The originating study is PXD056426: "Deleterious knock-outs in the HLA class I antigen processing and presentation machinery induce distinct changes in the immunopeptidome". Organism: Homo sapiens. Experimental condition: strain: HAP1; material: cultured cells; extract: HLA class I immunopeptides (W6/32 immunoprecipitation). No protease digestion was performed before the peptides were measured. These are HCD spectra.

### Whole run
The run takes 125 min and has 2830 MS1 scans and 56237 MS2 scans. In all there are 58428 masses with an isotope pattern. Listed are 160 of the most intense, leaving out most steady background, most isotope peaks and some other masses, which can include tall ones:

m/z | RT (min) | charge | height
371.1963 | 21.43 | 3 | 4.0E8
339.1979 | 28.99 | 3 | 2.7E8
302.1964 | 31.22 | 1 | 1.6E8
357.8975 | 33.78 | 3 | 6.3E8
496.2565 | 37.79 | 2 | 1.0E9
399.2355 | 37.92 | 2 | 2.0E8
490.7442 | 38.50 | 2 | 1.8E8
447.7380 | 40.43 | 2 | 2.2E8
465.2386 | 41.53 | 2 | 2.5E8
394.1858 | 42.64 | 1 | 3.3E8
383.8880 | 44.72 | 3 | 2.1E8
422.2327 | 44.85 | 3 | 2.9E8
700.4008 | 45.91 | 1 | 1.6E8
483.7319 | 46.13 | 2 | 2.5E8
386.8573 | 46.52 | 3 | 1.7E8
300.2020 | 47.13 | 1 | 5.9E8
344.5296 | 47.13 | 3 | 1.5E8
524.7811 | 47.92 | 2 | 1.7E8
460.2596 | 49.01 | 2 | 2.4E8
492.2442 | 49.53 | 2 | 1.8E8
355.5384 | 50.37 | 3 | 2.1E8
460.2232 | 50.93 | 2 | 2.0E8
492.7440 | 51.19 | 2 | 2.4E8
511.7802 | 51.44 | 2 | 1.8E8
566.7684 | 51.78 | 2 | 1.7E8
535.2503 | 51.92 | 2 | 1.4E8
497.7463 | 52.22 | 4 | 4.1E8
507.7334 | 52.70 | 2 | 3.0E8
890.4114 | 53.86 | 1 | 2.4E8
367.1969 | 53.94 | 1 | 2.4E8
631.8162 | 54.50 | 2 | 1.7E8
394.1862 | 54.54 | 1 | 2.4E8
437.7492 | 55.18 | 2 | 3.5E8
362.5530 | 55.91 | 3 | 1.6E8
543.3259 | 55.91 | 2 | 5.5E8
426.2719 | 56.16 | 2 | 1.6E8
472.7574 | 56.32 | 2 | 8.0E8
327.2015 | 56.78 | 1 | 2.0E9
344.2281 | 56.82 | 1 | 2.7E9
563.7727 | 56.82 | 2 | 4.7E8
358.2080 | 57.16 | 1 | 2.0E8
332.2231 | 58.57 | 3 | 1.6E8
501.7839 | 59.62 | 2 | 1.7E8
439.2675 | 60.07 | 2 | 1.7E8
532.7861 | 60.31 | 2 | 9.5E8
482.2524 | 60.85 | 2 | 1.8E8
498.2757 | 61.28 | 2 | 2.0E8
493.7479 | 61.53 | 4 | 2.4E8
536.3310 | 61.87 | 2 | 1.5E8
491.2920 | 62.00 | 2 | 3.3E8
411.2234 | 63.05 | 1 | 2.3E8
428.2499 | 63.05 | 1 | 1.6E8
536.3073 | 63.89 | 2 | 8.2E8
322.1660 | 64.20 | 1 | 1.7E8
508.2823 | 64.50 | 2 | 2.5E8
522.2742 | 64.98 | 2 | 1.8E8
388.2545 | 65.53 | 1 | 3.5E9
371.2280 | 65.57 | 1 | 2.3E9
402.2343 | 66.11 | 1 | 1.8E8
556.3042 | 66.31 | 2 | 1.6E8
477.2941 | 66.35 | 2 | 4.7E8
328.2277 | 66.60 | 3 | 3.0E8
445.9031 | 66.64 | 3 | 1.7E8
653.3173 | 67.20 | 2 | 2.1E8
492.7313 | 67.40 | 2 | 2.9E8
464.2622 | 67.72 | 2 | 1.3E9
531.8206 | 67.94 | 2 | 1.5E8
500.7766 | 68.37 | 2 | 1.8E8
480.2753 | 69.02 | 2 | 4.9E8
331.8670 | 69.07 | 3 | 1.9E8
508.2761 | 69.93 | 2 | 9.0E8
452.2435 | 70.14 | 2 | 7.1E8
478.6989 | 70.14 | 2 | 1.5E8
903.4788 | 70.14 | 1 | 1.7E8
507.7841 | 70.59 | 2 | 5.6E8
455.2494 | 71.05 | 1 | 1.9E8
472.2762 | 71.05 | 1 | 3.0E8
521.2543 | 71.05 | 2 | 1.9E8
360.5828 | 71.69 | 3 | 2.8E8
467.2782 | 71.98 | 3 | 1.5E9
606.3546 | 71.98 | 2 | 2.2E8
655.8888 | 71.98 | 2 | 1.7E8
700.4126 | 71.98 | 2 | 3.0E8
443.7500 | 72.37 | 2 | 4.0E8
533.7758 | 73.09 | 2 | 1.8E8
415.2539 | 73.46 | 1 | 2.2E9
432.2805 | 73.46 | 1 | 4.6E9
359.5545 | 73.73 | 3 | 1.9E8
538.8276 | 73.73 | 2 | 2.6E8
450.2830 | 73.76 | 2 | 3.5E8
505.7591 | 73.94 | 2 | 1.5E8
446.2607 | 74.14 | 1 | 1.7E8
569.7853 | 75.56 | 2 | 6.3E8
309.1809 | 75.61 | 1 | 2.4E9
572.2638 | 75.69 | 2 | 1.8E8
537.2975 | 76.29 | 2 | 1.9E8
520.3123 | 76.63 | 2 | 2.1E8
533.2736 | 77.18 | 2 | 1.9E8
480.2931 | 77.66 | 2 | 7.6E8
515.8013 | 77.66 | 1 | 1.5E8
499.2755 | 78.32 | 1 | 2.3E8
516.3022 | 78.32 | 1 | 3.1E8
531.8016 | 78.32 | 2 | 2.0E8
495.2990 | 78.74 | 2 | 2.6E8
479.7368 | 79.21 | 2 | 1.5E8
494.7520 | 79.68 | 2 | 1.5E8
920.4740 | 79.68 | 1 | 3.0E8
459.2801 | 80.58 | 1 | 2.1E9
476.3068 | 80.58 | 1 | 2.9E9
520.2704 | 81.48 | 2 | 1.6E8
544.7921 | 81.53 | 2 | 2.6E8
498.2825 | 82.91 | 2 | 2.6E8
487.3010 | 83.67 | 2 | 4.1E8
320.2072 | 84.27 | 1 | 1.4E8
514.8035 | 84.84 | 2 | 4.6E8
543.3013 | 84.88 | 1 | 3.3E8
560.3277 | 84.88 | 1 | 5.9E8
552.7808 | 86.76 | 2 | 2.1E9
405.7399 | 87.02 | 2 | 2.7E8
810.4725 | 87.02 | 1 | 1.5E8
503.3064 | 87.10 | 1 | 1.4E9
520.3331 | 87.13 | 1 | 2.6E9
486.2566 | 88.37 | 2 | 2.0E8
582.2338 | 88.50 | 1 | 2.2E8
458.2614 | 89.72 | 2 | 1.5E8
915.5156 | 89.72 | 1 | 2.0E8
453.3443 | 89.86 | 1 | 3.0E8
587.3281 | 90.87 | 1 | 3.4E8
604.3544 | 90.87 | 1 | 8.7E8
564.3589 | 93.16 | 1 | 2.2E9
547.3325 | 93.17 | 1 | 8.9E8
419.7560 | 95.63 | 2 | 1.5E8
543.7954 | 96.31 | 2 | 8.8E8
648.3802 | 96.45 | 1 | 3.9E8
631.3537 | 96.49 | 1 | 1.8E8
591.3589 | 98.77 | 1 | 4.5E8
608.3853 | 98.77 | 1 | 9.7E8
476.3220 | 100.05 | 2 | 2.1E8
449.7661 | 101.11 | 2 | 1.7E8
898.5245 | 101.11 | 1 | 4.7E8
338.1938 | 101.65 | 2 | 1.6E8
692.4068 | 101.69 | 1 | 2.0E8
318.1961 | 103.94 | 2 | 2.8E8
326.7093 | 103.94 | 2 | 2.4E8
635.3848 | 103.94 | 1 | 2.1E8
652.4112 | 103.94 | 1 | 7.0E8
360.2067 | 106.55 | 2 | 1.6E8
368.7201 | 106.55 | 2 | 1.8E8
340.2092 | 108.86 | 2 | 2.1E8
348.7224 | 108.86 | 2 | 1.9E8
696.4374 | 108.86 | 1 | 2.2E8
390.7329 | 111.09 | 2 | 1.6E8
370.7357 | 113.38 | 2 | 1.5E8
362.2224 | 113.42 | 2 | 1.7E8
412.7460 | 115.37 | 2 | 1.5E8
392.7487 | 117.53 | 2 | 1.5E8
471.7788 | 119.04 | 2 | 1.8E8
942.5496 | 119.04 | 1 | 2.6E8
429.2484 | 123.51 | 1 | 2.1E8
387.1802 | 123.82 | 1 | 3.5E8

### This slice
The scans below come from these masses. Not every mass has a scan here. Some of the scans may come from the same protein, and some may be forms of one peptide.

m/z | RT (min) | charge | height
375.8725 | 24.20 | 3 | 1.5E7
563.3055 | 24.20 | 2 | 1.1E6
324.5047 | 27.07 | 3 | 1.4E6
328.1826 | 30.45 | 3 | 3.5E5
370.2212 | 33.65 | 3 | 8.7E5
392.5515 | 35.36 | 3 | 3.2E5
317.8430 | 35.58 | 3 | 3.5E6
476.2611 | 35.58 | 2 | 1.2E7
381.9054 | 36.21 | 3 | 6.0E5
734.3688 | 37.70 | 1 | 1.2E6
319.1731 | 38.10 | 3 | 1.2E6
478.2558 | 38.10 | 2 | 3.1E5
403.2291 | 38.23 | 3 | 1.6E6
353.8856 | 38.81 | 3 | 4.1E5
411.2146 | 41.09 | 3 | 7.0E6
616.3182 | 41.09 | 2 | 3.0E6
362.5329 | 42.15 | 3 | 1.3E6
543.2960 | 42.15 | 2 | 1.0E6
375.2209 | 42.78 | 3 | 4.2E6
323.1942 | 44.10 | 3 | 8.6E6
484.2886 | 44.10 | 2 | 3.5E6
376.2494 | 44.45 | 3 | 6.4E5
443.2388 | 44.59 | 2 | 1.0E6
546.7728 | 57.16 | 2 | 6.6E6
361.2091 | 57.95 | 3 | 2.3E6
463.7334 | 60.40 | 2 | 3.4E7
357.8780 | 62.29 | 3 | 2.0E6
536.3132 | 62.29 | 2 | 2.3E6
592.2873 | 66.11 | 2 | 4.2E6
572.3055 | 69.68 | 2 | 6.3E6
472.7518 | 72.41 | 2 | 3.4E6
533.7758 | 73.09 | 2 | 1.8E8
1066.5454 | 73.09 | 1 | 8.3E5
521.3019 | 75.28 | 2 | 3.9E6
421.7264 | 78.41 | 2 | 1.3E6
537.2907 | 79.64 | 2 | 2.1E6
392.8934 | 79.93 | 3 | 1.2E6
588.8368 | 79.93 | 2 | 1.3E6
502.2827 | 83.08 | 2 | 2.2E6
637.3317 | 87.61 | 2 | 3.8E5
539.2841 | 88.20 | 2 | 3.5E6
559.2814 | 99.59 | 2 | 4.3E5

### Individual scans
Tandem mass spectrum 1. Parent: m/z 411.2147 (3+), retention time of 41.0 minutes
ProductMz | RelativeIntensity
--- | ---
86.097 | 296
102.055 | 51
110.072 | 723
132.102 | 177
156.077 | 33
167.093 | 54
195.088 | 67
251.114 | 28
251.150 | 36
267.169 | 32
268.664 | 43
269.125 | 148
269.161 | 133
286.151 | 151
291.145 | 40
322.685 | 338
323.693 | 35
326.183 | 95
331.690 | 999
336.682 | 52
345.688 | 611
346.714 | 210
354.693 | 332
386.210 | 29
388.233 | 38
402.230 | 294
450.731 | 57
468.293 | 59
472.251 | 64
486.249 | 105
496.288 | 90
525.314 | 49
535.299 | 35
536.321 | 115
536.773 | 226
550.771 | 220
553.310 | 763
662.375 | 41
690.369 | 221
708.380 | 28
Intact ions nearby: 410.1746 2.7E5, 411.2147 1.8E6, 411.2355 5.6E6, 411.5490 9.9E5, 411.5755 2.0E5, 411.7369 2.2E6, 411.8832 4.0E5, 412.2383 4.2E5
ID: RELESREAEL - 0.99
From: MICOS complex subunit MIC25 (CHCHD6, Q9BRQ6)
Fragment annotation: L/I immonium (86.097), E immonium (102.055), y1 (132.102), b2-17 (269.125), b2 (286.151), b6^2 (386.210), b7^2 (450.731), b8^2 (486.249), b9^2 (550.771)

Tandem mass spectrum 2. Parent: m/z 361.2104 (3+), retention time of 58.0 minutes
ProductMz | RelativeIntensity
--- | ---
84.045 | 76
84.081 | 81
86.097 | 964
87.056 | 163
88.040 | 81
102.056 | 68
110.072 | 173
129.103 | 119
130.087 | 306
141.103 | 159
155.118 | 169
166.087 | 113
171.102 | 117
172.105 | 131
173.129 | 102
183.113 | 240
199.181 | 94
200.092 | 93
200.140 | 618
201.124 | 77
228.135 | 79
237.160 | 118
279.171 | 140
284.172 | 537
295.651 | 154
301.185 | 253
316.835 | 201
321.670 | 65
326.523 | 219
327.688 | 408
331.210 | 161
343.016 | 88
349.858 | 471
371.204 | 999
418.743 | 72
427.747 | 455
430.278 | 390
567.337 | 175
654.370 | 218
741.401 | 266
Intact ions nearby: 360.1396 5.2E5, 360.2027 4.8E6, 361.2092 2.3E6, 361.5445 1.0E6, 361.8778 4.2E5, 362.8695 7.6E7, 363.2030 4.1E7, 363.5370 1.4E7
ID: NLLSSHVRGV - 0.99
From: Multifunctional methyltransferase subunit TRM112-like protein (TRMT112, Q9UI30)
Fragment annotation: L/I immonium (86.097), a1 (87.056), H immonium (110.072), internal LS-28 (173.129), internal LS-18 (183.113), a2 (200.140), internal LS (201.124), b2 (228.135), y5^2 (284.172), y6^2 (327.688), y3 (331.210), y7^2 (371.204), y8-18^2 (418.743), y8^2 (427.747), y4 (430.278), y5 (567.337), y6 (654.370), y7 (741.401)

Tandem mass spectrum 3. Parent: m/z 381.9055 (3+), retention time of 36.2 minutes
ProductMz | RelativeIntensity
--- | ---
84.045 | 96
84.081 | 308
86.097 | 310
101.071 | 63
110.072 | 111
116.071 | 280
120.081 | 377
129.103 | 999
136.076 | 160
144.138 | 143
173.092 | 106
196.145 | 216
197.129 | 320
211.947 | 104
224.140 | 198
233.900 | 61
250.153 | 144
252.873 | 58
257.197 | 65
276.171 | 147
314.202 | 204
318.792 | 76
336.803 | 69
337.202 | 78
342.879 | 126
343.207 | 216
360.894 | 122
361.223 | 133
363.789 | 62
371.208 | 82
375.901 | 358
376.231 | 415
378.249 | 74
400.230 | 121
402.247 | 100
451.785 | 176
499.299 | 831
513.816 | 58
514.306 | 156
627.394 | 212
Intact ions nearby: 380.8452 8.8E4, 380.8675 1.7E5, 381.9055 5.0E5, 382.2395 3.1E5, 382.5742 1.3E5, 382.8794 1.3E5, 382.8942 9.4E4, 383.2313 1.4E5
ID: QLFKKPRQV - 0.99
From: Splicing factor ESS-2 homolog (ESS2, Q96DF8)
Fragment annotation: Q-17 immonium (84.045), K-17 immonium (84.081), L/I immonium (86.097), a1 (101.071), F immonium (120.081), b2-18 (224.140), y4^2 (250.153), internal KK (257.197), internal FK (276.171), y5^2 (314.202), a3 (361.223), b3-18 (371.208), parent-18^3 (375.901), parent-17^3 (376.231), y6^2 (378.249), y3 (402.247), y7^2 (451.785), y4 (499.299), b8^2 (513.816), y5 (627.394)

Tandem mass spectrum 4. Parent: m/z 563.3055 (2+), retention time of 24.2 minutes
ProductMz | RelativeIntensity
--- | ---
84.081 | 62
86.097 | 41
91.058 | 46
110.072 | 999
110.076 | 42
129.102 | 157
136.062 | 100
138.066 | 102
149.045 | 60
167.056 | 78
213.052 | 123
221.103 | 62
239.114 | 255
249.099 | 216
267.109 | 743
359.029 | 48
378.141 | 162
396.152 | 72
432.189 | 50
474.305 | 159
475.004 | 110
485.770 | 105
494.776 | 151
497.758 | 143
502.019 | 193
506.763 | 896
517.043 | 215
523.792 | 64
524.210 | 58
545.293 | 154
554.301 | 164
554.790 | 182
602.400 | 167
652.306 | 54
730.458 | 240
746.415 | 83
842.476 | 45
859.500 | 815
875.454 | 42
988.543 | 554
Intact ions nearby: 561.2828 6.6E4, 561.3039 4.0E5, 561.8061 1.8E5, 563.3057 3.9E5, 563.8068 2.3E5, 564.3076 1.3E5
ID: HEEQKSVRL - 0.99
From: MICOS complex subunit MIC25 (CHCHD6, Q9BRQ6)
Fragment annotation: K-17 immonium (84.081), L/I immonium (86.097), H immonium (110.072), a2 (239.114), b2-18 (249.099), b2 (267.109), b3-18 (378.141), b3 (396.152), y4 (474.305), y8-18^2 (485.770), y8^2 (494.776), b8^2 (497.758), b4 (524.210), parent-18^2 (554.301), parent-17^2 (554.790), y5 (602.400), b5 (652.306), y6 (730.458), y7-17 (842.476), y7 (859.500), y8 (988.543)

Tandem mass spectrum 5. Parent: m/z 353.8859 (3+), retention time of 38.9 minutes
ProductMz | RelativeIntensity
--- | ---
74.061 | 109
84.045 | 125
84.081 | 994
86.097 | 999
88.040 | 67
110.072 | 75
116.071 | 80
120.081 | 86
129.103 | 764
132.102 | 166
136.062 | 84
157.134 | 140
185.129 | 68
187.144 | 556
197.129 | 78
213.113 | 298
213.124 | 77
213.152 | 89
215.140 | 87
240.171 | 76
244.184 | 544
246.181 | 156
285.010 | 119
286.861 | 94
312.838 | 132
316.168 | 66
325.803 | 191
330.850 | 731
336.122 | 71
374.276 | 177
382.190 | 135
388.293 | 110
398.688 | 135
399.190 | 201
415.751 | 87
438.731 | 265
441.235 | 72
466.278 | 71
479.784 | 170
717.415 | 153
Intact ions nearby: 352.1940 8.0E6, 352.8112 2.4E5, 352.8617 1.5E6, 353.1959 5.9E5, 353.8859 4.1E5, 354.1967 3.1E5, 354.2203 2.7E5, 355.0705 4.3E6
ID: KTIDDLKKV - 0.99
From: Unconventional prefoldin RPB5 interactor 1 (URI1, O94763)
Fragment annotation: T immonium (74.061), K-17 immonium (84.081), L/I immonium (86.097), D immonium (88.040), b2-17 (213.124), y4^2 (244.184), y2 (246.181), y3 (374.276), y7^2 (415.751), b4-17 (441.235), y8^2 (466.278), y6 (717.415)

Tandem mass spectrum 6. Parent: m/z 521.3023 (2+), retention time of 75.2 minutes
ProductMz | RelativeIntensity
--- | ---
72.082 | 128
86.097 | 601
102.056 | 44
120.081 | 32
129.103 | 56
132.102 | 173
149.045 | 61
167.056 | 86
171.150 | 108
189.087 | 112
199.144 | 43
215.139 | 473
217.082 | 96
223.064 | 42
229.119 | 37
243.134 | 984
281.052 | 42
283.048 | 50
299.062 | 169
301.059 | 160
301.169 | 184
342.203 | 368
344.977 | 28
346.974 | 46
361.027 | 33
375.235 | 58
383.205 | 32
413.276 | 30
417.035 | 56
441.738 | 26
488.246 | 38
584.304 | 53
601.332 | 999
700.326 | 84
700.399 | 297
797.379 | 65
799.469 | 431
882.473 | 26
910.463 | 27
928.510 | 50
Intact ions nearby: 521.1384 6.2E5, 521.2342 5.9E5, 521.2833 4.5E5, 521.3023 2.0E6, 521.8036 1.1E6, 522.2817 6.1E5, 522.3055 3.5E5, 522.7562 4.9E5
ID: LEVVPERSL - 0.99
From: Phagosome assembly factor 1 (PHAF1, Q9BSU1)
Fragment annotation: V immonium (72.082), L/I immonium (86.097), E immonium (102.056), y1 (132.102), internal VV-28 (171.150), internal VV (199.144), a2 (215.139), internal EV (229.119), b2 (243.134), y5^2 (301.169), b3 (342.203), y3 (375.235), internal PER (383.205), y5-17 (584.304), y5 (601.332), y6 (700.399), y7 (799.469), y8 (928.510)

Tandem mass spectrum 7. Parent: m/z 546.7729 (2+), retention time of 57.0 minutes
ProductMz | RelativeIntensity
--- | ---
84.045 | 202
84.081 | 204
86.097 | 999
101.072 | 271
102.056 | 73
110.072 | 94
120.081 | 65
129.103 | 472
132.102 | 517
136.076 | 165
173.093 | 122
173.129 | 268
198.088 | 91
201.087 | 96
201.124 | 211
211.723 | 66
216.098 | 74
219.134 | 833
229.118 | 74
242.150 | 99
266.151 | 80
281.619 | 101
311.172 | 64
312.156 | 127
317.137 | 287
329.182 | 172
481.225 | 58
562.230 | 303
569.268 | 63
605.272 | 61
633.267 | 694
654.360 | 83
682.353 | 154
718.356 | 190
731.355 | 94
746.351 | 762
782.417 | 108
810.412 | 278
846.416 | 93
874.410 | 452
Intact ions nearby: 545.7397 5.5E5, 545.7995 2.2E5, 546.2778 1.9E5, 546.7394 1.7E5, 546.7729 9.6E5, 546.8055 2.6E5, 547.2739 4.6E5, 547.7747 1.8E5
ID: REM(ox)EALQSL - 0.99
From: Lysine-specific demethylase 5B (KDM5B, Q9UGL1)
Fragment annotation: E-18 immonium (84.045), L/I immonium (86.097), Q immonium (101.072), E immonium (102.056), y1 (132.102), internal EA-28 (173.093), internal QS-18 (198.088), internal EA (201.087), y2-18 (201.124), internal QS (216.098), y2 (219.134), internal LQ (242.150), b4^2 (281.619), b5^2 (317.137), y3-18 (329.182), b8^2 (481.225), b4 (562.230), b5-64 (569.268), a5 (605.272), b5 (633.267), b6-64 (682.353), a6 (718.356), b6 (746.351), b7-64 (810.412), a7 (846.416), b7 (874.410)

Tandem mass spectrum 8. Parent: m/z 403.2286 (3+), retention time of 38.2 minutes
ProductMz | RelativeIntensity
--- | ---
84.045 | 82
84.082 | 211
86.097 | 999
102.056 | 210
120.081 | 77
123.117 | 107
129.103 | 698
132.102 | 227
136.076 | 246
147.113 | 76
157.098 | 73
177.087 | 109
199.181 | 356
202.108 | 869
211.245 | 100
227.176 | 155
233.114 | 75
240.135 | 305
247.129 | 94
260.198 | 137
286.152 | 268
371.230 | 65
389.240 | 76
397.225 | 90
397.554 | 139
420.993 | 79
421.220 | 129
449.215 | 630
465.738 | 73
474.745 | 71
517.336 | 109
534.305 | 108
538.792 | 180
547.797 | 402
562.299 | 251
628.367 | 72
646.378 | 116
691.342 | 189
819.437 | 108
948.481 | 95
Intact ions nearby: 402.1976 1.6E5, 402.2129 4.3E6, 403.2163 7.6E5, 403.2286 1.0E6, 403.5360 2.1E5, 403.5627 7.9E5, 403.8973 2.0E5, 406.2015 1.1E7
ID: YRLEKEEKL - 0.85
Fragment annotation: E-18 immonium (84.045), K-17 immonium (84.082), L/I immonium (86.097), E immonium (102.056), y1 (132.102), Y immonium (136.076), y2 (260.198), y3-18 (371.230), y3 (389.240), parent-18^3 (397.225), parent-17^3 (397.554), b7-18^2 (465.738), b7^2 (474.745), a4 (534.305), b8^2 (538.792), b4 (562.299), y5-18 (628.367), y5 (646.378), b6 (819.437), b7 (948.481)

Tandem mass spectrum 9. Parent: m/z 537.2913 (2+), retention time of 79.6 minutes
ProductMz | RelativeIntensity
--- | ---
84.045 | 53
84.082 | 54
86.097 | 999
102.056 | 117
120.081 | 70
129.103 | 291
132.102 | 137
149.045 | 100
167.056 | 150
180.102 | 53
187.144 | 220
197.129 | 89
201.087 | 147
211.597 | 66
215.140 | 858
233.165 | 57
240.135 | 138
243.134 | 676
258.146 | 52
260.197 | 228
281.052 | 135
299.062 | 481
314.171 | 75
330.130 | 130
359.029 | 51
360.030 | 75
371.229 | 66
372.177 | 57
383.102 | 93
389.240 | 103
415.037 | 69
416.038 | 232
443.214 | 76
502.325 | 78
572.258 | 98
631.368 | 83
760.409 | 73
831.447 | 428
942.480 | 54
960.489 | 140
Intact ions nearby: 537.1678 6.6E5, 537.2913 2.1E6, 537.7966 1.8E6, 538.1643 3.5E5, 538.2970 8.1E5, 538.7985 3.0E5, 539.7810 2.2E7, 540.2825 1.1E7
ID: LEAEELEKL - 0.99
From: Targeting protein for Xklp2 (TPX2, Q9ULW0)
Fragment annotation: E-18 immonium (84.045), K-17 immonium (84.082), L/I immonium (86.097), E immonium (102.056), y1 (132.102), internal EA (201.087), a2 (215.140), internal EK-18 (240.135), b2 (243.134), internal EK (258.146), y2 (260.197), b3 (314.171), internal EAE (330.130), y3-18 (371.229), internal EEL (372.177), y3 (389.240), b4 (443.214), y4 (502.325), b5 (572.258), y5 (631.368), y6 (760.409), y7 (831.447), b8 (942.480), y8 (960.489)

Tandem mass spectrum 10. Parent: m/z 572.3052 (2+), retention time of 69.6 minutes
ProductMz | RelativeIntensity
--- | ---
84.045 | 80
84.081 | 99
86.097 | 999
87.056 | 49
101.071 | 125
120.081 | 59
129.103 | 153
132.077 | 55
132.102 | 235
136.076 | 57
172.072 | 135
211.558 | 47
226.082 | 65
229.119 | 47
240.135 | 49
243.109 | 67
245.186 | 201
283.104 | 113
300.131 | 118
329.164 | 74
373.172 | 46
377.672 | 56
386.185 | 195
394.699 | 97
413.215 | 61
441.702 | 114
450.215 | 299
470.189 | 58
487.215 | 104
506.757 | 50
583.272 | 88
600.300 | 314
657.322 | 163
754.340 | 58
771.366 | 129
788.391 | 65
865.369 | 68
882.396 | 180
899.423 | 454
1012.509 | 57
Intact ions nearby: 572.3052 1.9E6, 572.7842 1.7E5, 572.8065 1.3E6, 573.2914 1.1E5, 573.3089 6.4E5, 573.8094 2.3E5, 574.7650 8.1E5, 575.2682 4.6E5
ID: KEDNIGNQLL - 0.99
From: NF-kappa-B-repressing factor (NKRF, O15226)
Fragment annotation: E-18 immonium (84.045), K-17 immonium (84.081), L/I immonium (86.097), N immonium (87.056), Q immonium (101.071), y1 (132.102), internal GN (172.072), b2-18 (240.135), internal NQ (243.109), y2 (245.186), internal GNQ (300.131), b6^2 (329.164), b3 (373.172), b7-17^2 (377.672), b7^2 (386.185), internal IGNQ (413.215), b8-17^2 (441.702), b8^2 (450.215), b4-17 (470.189), b4 (487.215), b9^2 (506.757), b5-17 (583.272), b5 (600.300), b6 (657.322), b7-17 (754.340), b7 (771.366), b8-17 (882.396), b8 (899.423), b9 (1012.509)

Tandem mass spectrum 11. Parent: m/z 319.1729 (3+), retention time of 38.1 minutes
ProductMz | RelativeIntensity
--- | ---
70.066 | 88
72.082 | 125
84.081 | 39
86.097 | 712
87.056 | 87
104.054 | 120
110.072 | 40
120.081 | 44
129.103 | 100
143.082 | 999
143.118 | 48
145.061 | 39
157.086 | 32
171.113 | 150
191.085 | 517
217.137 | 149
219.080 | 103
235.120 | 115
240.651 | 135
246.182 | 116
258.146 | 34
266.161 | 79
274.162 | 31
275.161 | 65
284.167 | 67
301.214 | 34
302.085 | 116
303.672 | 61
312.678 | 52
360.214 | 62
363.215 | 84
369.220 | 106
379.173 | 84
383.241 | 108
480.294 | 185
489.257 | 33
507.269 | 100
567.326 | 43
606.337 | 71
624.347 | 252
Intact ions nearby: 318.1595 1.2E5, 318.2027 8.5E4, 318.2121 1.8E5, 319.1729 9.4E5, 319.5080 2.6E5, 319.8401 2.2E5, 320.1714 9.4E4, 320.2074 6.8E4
ID: SMLGSPHKV - 0.99
From: Phagosome assembly factor 1 (PHAF1, Q9BSU1)
Fragment annotation: P immonium (70.066), V immonium (72.082), K-17 immonium (84.081), L/I immonium (86.097), M immonium (104.054), H immonium (110.072), internal LG-28 (143.118), internal GS (145.061), internal LG (171.113), a2 (191.085), b2 (219.080), internal PH (235.120), y4^2 (240.651), y2 (246.182), internal LGS (258.146), internal HK (266.161), y5-18^2 (275.161), y5^2 (284.167), y6-18^2 (303.672), y6^2 (312.678), y7-18^2 (360.214), internal PHK (363.215), y7^2 (369.220), internal GSPH (379.173), y3 (383.241), y4 (480.294), y5 (567.326), y6-18 (606.337), y6 (624.347)

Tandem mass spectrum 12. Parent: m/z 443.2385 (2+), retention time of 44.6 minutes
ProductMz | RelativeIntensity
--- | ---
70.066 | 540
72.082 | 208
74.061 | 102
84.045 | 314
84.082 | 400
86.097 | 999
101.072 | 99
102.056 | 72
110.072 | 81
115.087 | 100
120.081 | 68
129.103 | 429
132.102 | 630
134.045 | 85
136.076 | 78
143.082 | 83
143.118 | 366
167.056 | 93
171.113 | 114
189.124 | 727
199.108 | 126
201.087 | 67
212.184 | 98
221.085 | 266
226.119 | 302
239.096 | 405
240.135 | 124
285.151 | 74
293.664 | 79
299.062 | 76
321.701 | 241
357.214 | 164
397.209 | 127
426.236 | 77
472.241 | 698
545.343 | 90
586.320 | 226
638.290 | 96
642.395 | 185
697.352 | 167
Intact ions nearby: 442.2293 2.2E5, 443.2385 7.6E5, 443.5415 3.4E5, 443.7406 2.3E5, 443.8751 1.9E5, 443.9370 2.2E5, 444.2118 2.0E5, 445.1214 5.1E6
ID: KEVDPQGL - 0.98
From: Dynamin-2 (DNM2, P50570) (or a close relative)
Fragment annotation: P immonium (70.066), V immonium (72.082), E-18 immonium (84.045), K-17 immonium (84.082), L/I immonium (86.097), Q immonium (101.072), E immonium (102.056), y1 (132.102), y2-18 (171.113), y2 (189.124), internal PQ (226.119), b2-18 (240.135), b5^2 (285.151), b3 (357.214), y4-17 (397.209), b4 (472.241), b6 (697.352)

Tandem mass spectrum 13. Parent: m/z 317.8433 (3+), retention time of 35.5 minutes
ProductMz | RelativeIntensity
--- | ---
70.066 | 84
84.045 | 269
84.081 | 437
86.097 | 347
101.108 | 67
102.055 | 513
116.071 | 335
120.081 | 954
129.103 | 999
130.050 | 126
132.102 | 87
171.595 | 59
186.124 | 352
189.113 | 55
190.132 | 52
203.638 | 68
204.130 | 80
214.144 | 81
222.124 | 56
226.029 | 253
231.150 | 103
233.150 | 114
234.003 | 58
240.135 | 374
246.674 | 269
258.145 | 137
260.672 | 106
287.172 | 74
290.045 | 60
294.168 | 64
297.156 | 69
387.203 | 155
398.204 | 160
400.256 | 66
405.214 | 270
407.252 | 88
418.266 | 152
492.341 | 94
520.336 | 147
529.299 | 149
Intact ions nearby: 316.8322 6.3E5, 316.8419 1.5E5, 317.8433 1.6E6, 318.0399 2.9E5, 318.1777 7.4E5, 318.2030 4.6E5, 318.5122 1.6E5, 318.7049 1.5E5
ID: KEFEGKTL - 0.99
From: Heat shock protein HSP 90-alpha (HSP90AA1, P07900) (or a close relative)
Fragment annotation: E-18 immonium (84.045), K-17 immonium (84.081), L/I immonium (86.097), a1 (101.108), E immonium (102.055), F immonium (120.081), y1 (132.102), y2 (233.150), b2-18 (240.135), b2 (258.145), internal GKT (287.172), b3-18 (387.203), y4-18 (400.256), b3 (405.214), y4 (418.266), y5-18 (529.299)

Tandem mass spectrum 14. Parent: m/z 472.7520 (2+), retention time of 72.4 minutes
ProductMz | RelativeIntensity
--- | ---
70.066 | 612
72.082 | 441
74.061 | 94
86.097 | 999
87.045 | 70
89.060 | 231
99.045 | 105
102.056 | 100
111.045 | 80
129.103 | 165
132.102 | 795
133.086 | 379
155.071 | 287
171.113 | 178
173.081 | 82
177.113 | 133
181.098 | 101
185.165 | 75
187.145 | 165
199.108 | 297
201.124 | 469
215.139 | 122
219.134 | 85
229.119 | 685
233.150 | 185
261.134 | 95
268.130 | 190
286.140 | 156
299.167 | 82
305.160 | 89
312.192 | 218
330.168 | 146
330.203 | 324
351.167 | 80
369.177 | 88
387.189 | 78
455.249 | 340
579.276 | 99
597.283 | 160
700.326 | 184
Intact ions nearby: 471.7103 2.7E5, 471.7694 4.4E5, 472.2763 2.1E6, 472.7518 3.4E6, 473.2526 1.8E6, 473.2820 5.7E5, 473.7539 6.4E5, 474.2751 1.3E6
ID: VEGVTEPTI - 0.45; VETPTSPTL - 0.40
Another sequence also explains some of the peaks.
Fragment annotation (top candidate): P immonium (70.066), V immonium (72.082), T immonium (74.061), L/I immonium (86.097), E immonium (102.056), y1 (132.102), internal PT-28 (171.113), internal PT-18 (181.098), internal PT (199.108), a2 (201.124), y2-18 (215.139), b2 (229.119), y2 (233.150), b3-18 (268.130), b3 (286.140), y3-18 (312.192), internal VTE (330.168), y3 (330.203), internal EGVT (387.189)

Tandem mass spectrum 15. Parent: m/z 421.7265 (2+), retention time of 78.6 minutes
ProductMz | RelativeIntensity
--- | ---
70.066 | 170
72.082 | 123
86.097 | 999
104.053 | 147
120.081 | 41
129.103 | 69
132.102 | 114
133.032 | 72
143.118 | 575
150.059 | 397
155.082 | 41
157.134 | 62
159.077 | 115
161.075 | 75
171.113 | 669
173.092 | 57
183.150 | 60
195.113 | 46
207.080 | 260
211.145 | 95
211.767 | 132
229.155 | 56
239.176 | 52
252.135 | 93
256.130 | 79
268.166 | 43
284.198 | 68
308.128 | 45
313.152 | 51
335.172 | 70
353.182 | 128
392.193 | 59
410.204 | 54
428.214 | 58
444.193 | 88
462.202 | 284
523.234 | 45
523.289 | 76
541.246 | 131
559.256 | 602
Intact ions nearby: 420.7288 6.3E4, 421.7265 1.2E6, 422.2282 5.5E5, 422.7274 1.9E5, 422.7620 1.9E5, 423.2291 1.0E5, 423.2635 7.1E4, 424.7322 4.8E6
ID: AVIPPGTGM - 0.99
From: Iron-responsive element-binding protein 2 (IREB2, P48200)
Fragment annotation: P immonium (70.066), V immonium (72.082), L/I immonium (86.097), M immonium (104.053), a2 (143.118), y1 (150.059), internal PG (155.082), internal GT (159.077), b2 (171.113), internal IP-28 (183.150), internal PP (195.113), y2 (207.080), internal IP (211.145), internal PPG (252.135), internal PGT (256.130), b3 (284.198), y3 (308.128), internal PGTG (313.152), internal PPGT (353.182), internal PPGTG (410.204), y5-18 (444.193), y5 (462.202), y6-18 (541.246), y6 (559.256)

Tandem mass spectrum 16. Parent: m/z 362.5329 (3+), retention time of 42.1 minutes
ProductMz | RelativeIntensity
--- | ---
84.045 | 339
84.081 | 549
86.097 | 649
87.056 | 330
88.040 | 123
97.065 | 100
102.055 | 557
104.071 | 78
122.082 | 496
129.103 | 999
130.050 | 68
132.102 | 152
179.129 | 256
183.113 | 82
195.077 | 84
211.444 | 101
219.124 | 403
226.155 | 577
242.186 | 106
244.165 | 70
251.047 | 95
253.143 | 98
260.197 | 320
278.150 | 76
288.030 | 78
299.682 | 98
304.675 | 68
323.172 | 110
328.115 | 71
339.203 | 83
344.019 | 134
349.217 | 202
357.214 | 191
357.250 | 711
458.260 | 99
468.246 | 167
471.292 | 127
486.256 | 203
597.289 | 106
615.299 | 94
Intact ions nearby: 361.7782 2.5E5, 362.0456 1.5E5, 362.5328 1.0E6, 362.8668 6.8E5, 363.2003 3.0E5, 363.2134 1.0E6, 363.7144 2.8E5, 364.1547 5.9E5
ID: KLDEENPKI - 0.99
From: AT-rich interactive domain-containing protein 4A (ARID4A, P29374)
Fragment annotation: E-18 immonium (84.045), K-17 immonium (84.081), L/I immonium (86.097), N immonium (87.056), D immonium (88.040), E immonium (102.055), y1 (132.102), y3^2 (179.129), b2 (242.186), y2 (260.197), b3-18 (339.203), b3 (357.214), y3 (357.250), a4 (458.260), b4-18 (468.246), y4 (471.292), b4 (486.256), b5-18 (597.289), b5 (615.299)

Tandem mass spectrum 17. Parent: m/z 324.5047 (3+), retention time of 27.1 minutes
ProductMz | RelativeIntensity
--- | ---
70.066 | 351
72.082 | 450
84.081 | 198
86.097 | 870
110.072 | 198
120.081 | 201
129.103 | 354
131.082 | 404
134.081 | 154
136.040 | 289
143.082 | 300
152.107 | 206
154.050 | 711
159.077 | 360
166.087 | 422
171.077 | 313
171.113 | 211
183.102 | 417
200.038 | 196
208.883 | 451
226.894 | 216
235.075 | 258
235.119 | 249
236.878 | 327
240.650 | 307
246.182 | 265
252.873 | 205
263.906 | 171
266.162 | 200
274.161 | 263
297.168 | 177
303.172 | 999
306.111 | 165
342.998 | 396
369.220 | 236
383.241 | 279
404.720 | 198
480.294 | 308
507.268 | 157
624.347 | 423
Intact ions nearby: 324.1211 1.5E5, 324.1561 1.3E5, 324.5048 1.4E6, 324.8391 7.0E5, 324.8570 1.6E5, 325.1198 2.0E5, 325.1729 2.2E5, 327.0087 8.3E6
Compared with scan 11, this peptide measures about 16.00 Da heavier. The peaks in common include scan 11's y2, y3, y4, y4^2, y6 and y7^2. Moved by the same mass: scan 11's b2 to 235.075.
ID: SM(ox)LGSPHKV - 0.99
From: Phagosome assembly factor 1 (PHAF1, Q9BSU1)
Fragment annotation: P immonium (70.066), V immonium (72.082), K-17 immonium (84.081), L/I immonium (86.097), H immonium (110.072), b2-64 (171.077), b2 (235.075), y4^2 (240.650), y2 (246.182), parent-64^3 (303.172), y7^2 (369.220), y3 (383.241), y4 (480.294), y6 (624.347)

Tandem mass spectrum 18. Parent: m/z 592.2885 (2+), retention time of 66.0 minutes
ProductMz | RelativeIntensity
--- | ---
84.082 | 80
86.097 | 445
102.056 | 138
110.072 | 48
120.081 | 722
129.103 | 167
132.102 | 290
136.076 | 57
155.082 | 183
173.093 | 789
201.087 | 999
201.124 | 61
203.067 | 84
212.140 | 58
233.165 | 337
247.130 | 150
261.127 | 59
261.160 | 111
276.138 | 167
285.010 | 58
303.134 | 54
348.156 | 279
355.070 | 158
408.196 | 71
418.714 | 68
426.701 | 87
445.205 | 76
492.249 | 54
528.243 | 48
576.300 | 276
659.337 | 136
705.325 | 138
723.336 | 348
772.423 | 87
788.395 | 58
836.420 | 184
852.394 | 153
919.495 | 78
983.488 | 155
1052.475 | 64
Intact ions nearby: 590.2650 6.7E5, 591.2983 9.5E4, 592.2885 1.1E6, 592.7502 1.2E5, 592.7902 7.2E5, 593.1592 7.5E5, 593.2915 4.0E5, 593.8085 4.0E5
ID: AEFLM(ox)KNSDL - 0.99
From: SHC SH2 domain-binding protein 1 (SHCBP1, Q8NEM2)
Fragment annotation: K-17 immonium (84.082), L/I immonium (86.097), E immonium (102.056), F immonium (120.081), y1 (132.102), a2 (173.093), b2 (201.087), internal SD (203.067), internal FL-28 (233.165), y2 (247.130), internal LM(ox) (261.127), internal FL (261.160), internal M(ox)K (276.138), b3 (348.156), internal FLM(ox) (408.196), y7^2 (418.714), internal KNSD (445.205), y8^2 (492.249), y5 (576.300), y6-64 (659.337), y6-18 (705.325), y6 (723.336), y7-64 (772.423), y7 (836.420), y8-64 (919.495), y8 (983.488), b9 (1052.475)

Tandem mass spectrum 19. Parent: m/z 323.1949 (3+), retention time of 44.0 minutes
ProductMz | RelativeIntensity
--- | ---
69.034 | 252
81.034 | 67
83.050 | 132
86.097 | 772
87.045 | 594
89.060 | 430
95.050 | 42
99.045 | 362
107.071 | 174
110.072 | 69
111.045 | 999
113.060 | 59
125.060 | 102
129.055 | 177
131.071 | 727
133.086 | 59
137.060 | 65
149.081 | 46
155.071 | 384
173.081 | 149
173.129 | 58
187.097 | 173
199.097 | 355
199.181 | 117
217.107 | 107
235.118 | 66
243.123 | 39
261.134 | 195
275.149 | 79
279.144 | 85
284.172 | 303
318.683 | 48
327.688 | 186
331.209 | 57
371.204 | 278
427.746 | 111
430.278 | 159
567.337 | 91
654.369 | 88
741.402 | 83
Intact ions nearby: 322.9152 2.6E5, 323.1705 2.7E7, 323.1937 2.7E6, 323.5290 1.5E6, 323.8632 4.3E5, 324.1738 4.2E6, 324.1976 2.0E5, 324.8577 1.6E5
Against scan 2, this peptide measures about 114.05 Da lighter. Shared peaks include that scan's y4, y5, y5^2, y6, y6^2, y7, y7^2 and y8^2.
ID: LLSSHVRGV - 0.99
From: Multifunctional methyltransferase subunit TRM112-like protein (TRMT112, Q9UI30)
Fragment annotation: L/I immonium (86.097), H immonium (110.072), a2 (199.181), y5^2 (284.172), y6-18^2 (318.683), y6^2 (327.688), y3 (331.209), y7^2 (371.204), y8^2 (427.746), y4 (430.278), y5 (567.337), y6 (654.369), y7 (741.402)

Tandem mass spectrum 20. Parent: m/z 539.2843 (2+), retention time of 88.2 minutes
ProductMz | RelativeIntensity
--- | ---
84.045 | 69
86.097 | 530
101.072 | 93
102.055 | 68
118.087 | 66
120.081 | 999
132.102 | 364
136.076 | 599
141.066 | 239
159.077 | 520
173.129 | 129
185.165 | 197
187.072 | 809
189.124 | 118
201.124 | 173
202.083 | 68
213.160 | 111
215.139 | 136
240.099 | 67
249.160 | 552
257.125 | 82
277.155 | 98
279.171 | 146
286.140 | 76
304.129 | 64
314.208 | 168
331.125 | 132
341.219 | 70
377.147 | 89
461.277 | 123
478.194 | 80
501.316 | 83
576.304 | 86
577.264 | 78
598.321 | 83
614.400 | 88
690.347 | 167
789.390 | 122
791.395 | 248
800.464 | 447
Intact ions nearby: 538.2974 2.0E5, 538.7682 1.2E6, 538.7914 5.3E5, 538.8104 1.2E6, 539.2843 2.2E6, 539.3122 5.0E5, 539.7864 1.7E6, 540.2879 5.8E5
ID: VLQQESNFL - 0.99
From: Claspin (CLSPN, Q9HAW4)
Fragment annotation: E-18 immonium (84.045), L/I immonium (86.097), Q immonium (101.072), E immonium (102.055), F immonium (120.081), y1 (132.102), a2 (185.165), b2 (213.160), y2 (279.171), internal ESN (331.125), b3 (341.219), internal ESNF (478.194), b5 (598.321)

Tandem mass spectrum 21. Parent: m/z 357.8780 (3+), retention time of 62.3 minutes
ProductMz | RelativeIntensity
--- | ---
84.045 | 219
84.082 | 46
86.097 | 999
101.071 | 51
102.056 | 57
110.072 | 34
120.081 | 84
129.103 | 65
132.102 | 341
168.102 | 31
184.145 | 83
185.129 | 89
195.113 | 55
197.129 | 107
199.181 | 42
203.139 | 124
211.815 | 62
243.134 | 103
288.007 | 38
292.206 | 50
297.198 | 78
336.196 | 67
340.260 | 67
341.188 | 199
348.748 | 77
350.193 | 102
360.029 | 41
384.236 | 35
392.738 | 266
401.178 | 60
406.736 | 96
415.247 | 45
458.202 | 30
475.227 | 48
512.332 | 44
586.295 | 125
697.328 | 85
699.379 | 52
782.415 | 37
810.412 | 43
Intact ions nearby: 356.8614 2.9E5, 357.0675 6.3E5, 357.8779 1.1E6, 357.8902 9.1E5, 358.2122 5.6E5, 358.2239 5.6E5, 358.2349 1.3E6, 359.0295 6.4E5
ID: REDGKIIQL - 0.98
From: Transient receptor potential cation channel subfamily M member 3 (TRPM3, Q9HCF6)
Fragment annotation: E-18 immonium (84.045), K-17 immonium (84.082), L/I immonium (86.097), Q immonium (101.071), E immonium (102.056), y1 (132.102), y2-17 (243.134), b6-18^2 (341.188), b6^2 (350.193), b3 (401.178), b7^2 (406.736), b4 (458.202), b5 (586.295), b6 (699.379)

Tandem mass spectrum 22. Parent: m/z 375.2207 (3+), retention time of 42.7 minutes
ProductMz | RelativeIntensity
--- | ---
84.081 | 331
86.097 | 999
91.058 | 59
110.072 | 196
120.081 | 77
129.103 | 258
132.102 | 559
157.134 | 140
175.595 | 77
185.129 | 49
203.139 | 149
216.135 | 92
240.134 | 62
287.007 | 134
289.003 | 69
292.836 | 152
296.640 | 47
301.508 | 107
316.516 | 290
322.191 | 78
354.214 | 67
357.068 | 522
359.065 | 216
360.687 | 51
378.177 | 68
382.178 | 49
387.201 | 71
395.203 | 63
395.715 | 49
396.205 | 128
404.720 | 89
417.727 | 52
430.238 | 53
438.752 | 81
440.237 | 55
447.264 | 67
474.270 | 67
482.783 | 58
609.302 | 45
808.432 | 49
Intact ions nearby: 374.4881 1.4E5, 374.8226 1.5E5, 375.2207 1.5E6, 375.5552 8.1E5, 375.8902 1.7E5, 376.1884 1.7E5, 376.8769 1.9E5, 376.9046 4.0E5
ID: KEHVDKAIAL - 0.99
From: Regulator of microtubule dynamics protein 3 (RMDN3, Q96TC7)
Fragment annotation: K-17 immonium (84.081), L/I immonium (86.097), H immonium (110.072), y1 (132.102), y2-18 (185.129), y2 (203.139), b2-18 (240.134), b5-17^2 (296.640), b6-17^2 (360.687), b3-17 (378.177), b3 (395.203), b7-18^2 (395.715), b7-17^2 (396.205), b7^2 (404.720), b5 (609.302), b7 (808.432)

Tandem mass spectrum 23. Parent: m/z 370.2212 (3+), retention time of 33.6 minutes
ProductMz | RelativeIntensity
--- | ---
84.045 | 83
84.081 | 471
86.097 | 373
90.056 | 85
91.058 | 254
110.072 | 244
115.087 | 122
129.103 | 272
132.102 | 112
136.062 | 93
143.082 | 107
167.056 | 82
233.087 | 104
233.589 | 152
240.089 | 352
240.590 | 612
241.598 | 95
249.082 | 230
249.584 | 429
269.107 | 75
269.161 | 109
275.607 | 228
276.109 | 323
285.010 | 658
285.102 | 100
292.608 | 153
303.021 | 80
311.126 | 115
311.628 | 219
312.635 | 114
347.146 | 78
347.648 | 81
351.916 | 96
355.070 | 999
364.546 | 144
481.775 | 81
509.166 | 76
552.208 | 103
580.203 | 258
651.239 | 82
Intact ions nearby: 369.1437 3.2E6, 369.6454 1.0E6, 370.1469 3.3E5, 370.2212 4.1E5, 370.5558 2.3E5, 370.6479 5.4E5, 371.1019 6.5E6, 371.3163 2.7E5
ID: KEVKQNIHL - 0.90
From: Probable ribosome biogenesis protein RLP24 (RSL24D1, Q9UHA3)
Fragment annotation: E-18 immonium (84.045), K-17 immonium (84.081), L/I immonium (86.097), H immonium (110.072), y1 (132.102), y2 (269.161), parent-17^3 (364.546), y8-18^2 (481.775)

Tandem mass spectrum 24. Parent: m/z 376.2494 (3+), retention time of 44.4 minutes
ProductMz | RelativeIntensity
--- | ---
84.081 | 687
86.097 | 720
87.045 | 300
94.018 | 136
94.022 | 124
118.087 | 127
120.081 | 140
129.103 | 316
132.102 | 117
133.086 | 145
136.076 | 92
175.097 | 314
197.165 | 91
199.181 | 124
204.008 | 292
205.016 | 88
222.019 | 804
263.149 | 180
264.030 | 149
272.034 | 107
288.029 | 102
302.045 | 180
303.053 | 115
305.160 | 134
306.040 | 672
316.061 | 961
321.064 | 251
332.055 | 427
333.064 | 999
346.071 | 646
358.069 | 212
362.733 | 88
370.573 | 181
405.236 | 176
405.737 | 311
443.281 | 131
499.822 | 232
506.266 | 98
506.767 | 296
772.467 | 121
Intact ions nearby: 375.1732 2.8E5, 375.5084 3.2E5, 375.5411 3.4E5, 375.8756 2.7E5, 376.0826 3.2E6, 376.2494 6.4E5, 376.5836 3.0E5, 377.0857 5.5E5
ID: KLLQKRIEV - 0.90
From: NF-kappa-B-repressing factor (NKRF, O15226)
Fragment annotation: K-17 immonium (84.081), L/I immonium (86.097), y1 (118.087), parent-17^3 (370.573), y7^2 (443.281), y8^2 (499.822), y6 (772.467)

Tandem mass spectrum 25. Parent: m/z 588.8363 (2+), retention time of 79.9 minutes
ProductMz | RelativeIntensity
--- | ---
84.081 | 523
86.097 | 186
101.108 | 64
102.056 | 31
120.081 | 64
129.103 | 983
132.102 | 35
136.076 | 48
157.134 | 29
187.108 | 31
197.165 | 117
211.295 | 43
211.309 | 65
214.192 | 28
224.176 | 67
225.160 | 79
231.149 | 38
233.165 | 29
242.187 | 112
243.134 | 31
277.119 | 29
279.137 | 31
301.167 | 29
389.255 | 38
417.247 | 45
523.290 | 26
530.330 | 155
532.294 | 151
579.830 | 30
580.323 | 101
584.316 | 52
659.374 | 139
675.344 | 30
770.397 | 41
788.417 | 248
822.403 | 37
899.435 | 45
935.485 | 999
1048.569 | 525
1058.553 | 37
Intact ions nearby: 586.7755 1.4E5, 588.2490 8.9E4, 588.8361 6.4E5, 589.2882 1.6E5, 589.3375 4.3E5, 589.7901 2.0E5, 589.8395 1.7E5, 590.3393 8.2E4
ID: KLFEEIREI - 0.99
From: T-complex protein 11-like protein 2 (TCP11L2, Q8N4U5)
Fragment annotation: K-17 immonium (84.081), L/I immonium (86.097), a1 (101.108), E immonium (102.056), F immonium (120.081), y1 (132.102), a2 (214.192), b2-18 (224.176), b2-17 (225.160), b2 (242.187), y2-18 (243.134), internal FE (277.119), b3 (389.255), y3 (417.247), b8^2 (523.290), y4 (530.330), parent-18^2 (579.830), parent-17^2 (580.323), y5 (659.374), y6 (788.417), y7 (935.485), y8 (1048.569)

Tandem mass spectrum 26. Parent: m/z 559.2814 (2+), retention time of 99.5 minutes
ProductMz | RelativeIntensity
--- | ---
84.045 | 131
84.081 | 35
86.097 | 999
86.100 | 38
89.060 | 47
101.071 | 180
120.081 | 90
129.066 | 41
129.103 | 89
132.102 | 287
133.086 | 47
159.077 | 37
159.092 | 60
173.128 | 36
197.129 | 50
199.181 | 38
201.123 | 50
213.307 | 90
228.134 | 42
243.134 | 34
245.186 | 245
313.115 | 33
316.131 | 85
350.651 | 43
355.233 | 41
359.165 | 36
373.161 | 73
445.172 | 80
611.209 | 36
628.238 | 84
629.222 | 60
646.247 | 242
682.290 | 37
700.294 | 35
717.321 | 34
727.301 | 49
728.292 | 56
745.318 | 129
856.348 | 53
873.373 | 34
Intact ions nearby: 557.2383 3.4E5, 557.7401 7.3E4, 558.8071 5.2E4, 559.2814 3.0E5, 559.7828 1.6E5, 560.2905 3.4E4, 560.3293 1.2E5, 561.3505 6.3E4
ID: WEESNVQIL - 0.99
From: Zinc finger C3H1 domain-containing protein (ZFC3H1, O60293)
Fragment annotation: E-18 immonium (84.045), L/I immonium (86.097), Q immonium (101.071), y1 (132.102), W immonium (159.092), internal VQ (228.134), y2 (245.186), b2 (316.131), y3-18 (355.233), b3 (445.172), b5-18 (628.238), b5-17 (629.222), b5 (646.247), a6 (717.321), b6-18 (727.301), b6-17 (728.292), b6 (745.318), b7-17 (856.348), b7 (873.373)

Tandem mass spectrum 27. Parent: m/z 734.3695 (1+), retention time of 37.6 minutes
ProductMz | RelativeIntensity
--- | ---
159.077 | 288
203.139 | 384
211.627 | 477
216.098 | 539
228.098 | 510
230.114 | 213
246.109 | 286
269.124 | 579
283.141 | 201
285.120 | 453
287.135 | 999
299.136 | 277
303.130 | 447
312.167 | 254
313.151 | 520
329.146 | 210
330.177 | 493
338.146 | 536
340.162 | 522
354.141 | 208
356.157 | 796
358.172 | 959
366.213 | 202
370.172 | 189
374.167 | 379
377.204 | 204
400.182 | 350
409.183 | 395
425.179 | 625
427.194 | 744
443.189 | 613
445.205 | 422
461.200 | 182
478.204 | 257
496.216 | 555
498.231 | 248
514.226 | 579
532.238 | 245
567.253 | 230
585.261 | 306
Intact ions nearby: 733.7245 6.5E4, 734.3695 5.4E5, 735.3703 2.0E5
ID: AASGASSAL - 0.95
From: Regulator of microtubule dynamics protein 3 (RMDN3, Q96TC7)
Fragment annotation: y2 (203.139), internal ASG (216.098), internal ASS-18 (228.098), b3 (230.114), internal ASS (246.109), b4-18 (269.124), b4 (287.135), internal SGAS (303.130), a5 (330.177), b5-18 (340.162), b5 (358.172), y4 (377.204), b6-18 (427.194), b6 (445.205), b7-18 (514.226), b7 (532.238), b8-18 (585.261)

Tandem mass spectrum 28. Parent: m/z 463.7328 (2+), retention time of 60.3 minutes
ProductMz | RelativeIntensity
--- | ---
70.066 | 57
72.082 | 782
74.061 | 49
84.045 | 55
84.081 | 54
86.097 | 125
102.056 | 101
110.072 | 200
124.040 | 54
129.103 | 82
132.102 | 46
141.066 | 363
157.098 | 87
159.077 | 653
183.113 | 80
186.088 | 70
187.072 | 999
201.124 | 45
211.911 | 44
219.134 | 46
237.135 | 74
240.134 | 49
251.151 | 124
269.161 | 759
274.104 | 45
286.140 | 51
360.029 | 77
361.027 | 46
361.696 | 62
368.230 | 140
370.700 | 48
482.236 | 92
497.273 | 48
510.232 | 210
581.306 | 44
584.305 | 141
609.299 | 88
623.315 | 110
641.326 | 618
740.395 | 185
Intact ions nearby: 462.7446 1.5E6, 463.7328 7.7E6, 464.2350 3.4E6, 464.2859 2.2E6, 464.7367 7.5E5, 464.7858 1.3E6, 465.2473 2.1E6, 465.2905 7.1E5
ID: GEVGSEVHL - 0.99
From: Claspin (CLSPN, Q9HAW4)
Fragment annotation: V immonium (72.082), E-18 immonium (84.045), L/I immonium (86.097), E immonium (102.056), H immonium (110.072), internal VG-28 (129.103), y1 (132.102), internal VG (157.098), a2 (159.077), b2 (187.072), internal VH (237.135), y4-18^2 (240.134), y2-18 (251.151), y2 (269.161), internal GSE (274.104), b3 (286.140), y7-18^2 (361.696), y3 (368.230), y7^2 (370.700), y4 (497.273), y5 (584.305), y6-18 (623.315), y6 (641.326), y7 (740.395)

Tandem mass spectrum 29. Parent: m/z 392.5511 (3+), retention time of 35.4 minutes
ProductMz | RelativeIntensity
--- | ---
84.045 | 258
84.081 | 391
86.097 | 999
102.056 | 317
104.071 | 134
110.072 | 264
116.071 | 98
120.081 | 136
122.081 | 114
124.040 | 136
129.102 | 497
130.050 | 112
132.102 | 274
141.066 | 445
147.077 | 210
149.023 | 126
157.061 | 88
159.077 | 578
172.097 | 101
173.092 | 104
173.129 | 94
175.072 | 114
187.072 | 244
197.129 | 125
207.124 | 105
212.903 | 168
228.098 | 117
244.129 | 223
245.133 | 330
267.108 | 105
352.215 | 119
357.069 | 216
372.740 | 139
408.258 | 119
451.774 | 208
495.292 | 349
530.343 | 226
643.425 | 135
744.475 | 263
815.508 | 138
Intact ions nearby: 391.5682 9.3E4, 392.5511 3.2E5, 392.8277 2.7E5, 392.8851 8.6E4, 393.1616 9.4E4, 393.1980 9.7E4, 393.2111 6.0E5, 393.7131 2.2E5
ID: GESSATINKRL - 0.99
From: DEP domain-containing protein 1A (DEPDC1, Q5TB30)
Fragment annotation: E-18 immonium (84.045), K-17 immonium (84.081), L/I immonium (86.097), E immonium (102.056), y1 (132.102), internal SS-28 (147.077), internal SS-18 (157.061), a2 (159.077), internal AT (173.092), internal SS (175.072), b2 (187.072), y6^2 (372.740), y7^2 (408.258), y8^2 (451.774), y9^2 (495.292), y4 (530.343), y5 (643.425), y6 (744.475), y7 (815.508)

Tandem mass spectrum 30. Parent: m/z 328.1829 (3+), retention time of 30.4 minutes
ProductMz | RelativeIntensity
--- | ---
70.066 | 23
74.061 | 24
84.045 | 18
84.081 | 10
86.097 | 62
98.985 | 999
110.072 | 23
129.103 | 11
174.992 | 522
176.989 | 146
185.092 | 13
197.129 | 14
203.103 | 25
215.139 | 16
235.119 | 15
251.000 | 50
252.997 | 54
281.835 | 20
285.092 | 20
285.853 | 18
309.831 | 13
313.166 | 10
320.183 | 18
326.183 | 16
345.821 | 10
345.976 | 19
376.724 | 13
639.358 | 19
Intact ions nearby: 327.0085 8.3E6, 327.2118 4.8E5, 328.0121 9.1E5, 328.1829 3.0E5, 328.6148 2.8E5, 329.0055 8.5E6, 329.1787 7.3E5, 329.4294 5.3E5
ID: TEIGQKHGL - 0.90
From: Solute carrier family 25 member 35 (SLC25A35, Q3KQZ1)
Fragment annotation: a1 (74.061), E-18 immonium (84.045), K-17 immonium (84.081), L/I immonium (86.097), H immonium (110.072), a2 (203.103), y6^2 (320.183), y3 (326.183), y7^2 (376.724), y6 (639.358)

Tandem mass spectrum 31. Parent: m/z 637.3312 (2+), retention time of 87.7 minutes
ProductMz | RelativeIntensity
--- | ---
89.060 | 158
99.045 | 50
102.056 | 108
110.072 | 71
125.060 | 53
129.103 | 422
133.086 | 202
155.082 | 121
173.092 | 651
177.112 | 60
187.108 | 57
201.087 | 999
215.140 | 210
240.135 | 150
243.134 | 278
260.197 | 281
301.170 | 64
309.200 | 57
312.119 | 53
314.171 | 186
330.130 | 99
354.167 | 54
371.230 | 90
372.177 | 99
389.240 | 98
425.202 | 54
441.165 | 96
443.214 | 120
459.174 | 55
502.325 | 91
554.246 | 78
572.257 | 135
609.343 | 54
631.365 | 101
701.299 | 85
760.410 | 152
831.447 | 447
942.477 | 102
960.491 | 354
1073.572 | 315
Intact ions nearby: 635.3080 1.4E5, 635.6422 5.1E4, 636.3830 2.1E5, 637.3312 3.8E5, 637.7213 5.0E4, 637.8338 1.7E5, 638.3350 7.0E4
Compared with scan 9, the neutral mass is about 200.08 Da heavier. The peaks in common include scan 9's y2, y3, y4, y5, y6, y7 and y8. Shifted by that mass: scan 9's b2 to 443.214 (b4 here).
ID: AELEAEELEKL - 0.99
From: Targeting protein for Xklp2 (TPX2, Q9ULW0)
Fragment annotation: E immonium (102.056), a2 (173.092), b2 (201.087), internal EL-28 (215.140), internal EL (243.134), y2 (260.197), internal EAE-18 (312.119), b3 (314.171), internal EAE (330.130), internal ELE-18 (354.167), y3-18 (371.230), internal ELE (372.177), y3 (389.240), b4-18 (425.202), b4 (443.214), internal EAEE (459.174), y4 (502.325), y5 (631.365), y6 (760.410), y7 (831.447), y8-18 (942.477), y8 (960.491), y9 (1073.572)

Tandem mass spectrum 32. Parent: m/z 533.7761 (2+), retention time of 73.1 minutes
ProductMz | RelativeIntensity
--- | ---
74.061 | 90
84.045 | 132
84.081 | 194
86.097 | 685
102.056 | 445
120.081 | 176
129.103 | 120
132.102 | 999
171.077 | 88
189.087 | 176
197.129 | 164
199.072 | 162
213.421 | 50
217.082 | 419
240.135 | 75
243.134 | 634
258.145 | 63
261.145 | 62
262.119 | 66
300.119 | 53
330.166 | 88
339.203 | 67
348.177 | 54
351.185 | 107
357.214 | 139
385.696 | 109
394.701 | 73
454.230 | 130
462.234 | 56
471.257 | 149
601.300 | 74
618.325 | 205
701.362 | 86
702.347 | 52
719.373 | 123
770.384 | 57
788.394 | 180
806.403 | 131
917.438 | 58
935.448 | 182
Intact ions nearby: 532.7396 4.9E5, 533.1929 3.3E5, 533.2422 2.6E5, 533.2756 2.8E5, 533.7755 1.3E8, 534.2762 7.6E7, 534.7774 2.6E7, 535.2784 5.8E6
ID: KEVNFTSEL - 0.99
From: Targeting protein for Xklp2 (TPX2, Q9ULW0)
Fragment annotation: T immonium (74.061), E-18 immonium (84.045), K-17 immonium (84.081), L/I immonium (86.097), E immonium (102.056), F immonium (120.081), y1 (132.102), internal TS-18 (171.077), internal TS (189.087), internal SE-18 (199.072), internal SE (217.082), b2-18 (240.135), y2-18 (243.134), b2 (258.145), y2 (261.145), internal NF (262.119), y3-18 (330.166), b3-18 (339.203), y3 (348.177), b6-18^2 (351.185), b3 (357.214), b7-18^2 (394.701), b4-17 (454.230), internal VNFT (462.234), b4 (471.257), b5-17 (601.300), b5 (618.325), b6-18 (701.362), b6-17 (702.347), b6 (719.373), b7-18 (788.394), b7 (806.403), b8-18 (917.438), b8 (935.448)

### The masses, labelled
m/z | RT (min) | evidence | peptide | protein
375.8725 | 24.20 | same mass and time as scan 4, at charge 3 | HEEQKSVRL | CHCHD6
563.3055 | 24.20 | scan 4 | HEEQKSVRL | CHCHD6
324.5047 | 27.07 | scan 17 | SM(ox)LGSPHKV | PHAF1
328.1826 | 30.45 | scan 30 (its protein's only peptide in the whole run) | TEIGQKHGL | SLC25A35 (rests on one peptide)
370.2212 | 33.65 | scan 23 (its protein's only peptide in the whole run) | KEVKQNIHL | RSL24D1 (rests on one peptide)
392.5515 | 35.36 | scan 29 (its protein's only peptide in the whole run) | GESSATINKRL | DEPDC1 (rests on one peptide)
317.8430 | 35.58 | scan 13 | KEFEGKTL | HSP90AA1 (or a close relative)
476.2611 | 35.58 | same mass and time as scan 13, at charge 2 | KEFEGKTL | HSP90AA1 (or a close relative)
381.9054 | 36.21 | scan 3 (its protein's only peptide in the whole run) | QLFKKPRQV | ESS2 (rests on one peptide)
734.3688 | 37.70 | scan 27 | AASGASSAL | RMDN3
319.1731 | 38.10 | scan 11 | SMLGSPHKV | PHAF1
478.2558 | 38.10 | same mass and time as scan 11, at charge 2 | SMLGSPHKV | PHAF1
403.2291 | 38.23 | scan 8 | YRLEKEEKL | -
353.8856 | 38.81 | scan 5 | KTIDDLKKV | URI1
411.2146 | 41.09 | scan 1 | RELESREAEL | CHCHD6
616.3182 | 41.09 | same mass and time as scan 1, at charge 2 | RELESREAEL | CHCHD6
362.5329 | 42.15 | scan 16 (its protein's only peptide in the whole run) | KLDEENPKI | ARID4A (rests on one peptide)
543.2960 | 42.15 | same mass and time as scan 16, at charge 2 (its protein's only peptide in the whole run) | KLDEENPKI | ARID4A (rests on one peptide)
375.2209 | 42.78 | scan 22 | KEHVDKAIAL | RMDN3
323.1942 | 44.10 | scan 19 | LLSSHVRGV | TRMT112
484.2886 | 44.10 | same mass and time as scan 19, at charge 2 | LLSSHVRGV | TRMT112
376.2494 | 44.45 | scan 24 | KLLQKRIEV | NKRF
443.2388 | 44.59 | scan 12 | KEVDPQGL | DNM2 (or a close relative)
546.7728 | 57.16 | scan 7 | REM(ox)EALQSL | KDM5B
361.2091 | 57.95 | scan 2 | NLLSSHVRGV | TRMT112
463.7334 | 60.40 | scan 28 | GEVGSEVHL | CLSPN
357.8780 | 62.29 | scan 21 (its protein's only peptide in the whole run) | REDGKIIQL | TRPM3 (rests on one peptide)
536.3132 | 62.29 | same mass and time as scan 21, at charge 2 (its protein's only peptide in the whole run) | REDGKIIQL | TRPM3 (rests on one peptide)
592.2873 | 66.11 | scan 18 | AEFLM(ox)KNSDL | SHCBP1
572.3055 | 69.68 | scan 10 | KEDNIGNQLL | NKRF
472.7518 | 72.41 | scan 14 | VEGVTEPTI (only a guess) | -
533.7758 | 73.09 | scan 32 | KEVNFTSEL | TPX2
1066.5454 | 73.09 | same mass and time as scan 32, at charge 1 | KEVNFTSEL | TPX2
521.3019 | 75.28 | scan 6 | LEVVPERSL | PHAF1
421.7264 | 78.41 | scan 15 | AVIPPGTGM | IREB2
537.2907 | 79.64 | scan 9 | LEAEELEKL | TPX2
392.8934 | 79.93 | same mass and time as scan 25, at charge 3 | KLFEEIREI | TCP11L2
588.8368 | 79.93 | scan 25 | KLFEEIREI | TCP11L2
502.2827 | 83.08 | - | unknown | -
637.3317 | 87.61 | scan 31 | AELEAEELEKL | TPX2
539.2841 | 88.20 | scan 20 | VLQQESNFL | CLSPN
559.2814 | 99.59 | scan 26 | WEESNVQIL | ZFC3H1

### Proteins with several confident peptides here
- Scans 1 and 4: 2 peptides of MICOS complex subunit MIC25 (CHCHD6, Q9BRQ6). These scans cover residues 129-137 and 139-148 of its 235 residues.
- Scans 2 and 19: 2 peptides of Multifunctional methyltransferase subunit TRM112-like protein (TRMT112, Q9UI30). These scans cover residues 7-16 of its 125 residues.
- Scans 6, 11 and 17: 2 peptides of Phagosome assembly factor 1 (PHAF1, Q9BSU1). These scans cover residues 4-12 and 250-258 of its 422 residues.
- Scans 9, 31 and 32: 3 peptides of Targeting protein for Xklp2 (TPX2, Q9ULW0). These scans cover residues 279-287 and 387-397 of its 747 residues.
- Scans 10 and 24: 2 peptides of NF-kappa-B-repressing factor (NKRF, O15226). These scans cover residues 272-280 and 550-559 of its 690 residues.
- Scans 20 and 28: 2 peptides of Claspin (CLSPN, Q9HAW4). These scans cover residues 3-11 and 427-435 of its 1339 residues.
- Scans 22 and 27: 2 peptides of Regulator of microtubule dynamics protein 3 (RMDN3, Q96TC7). These scans cover residues 219-227 and 349-358 of its 470 residues.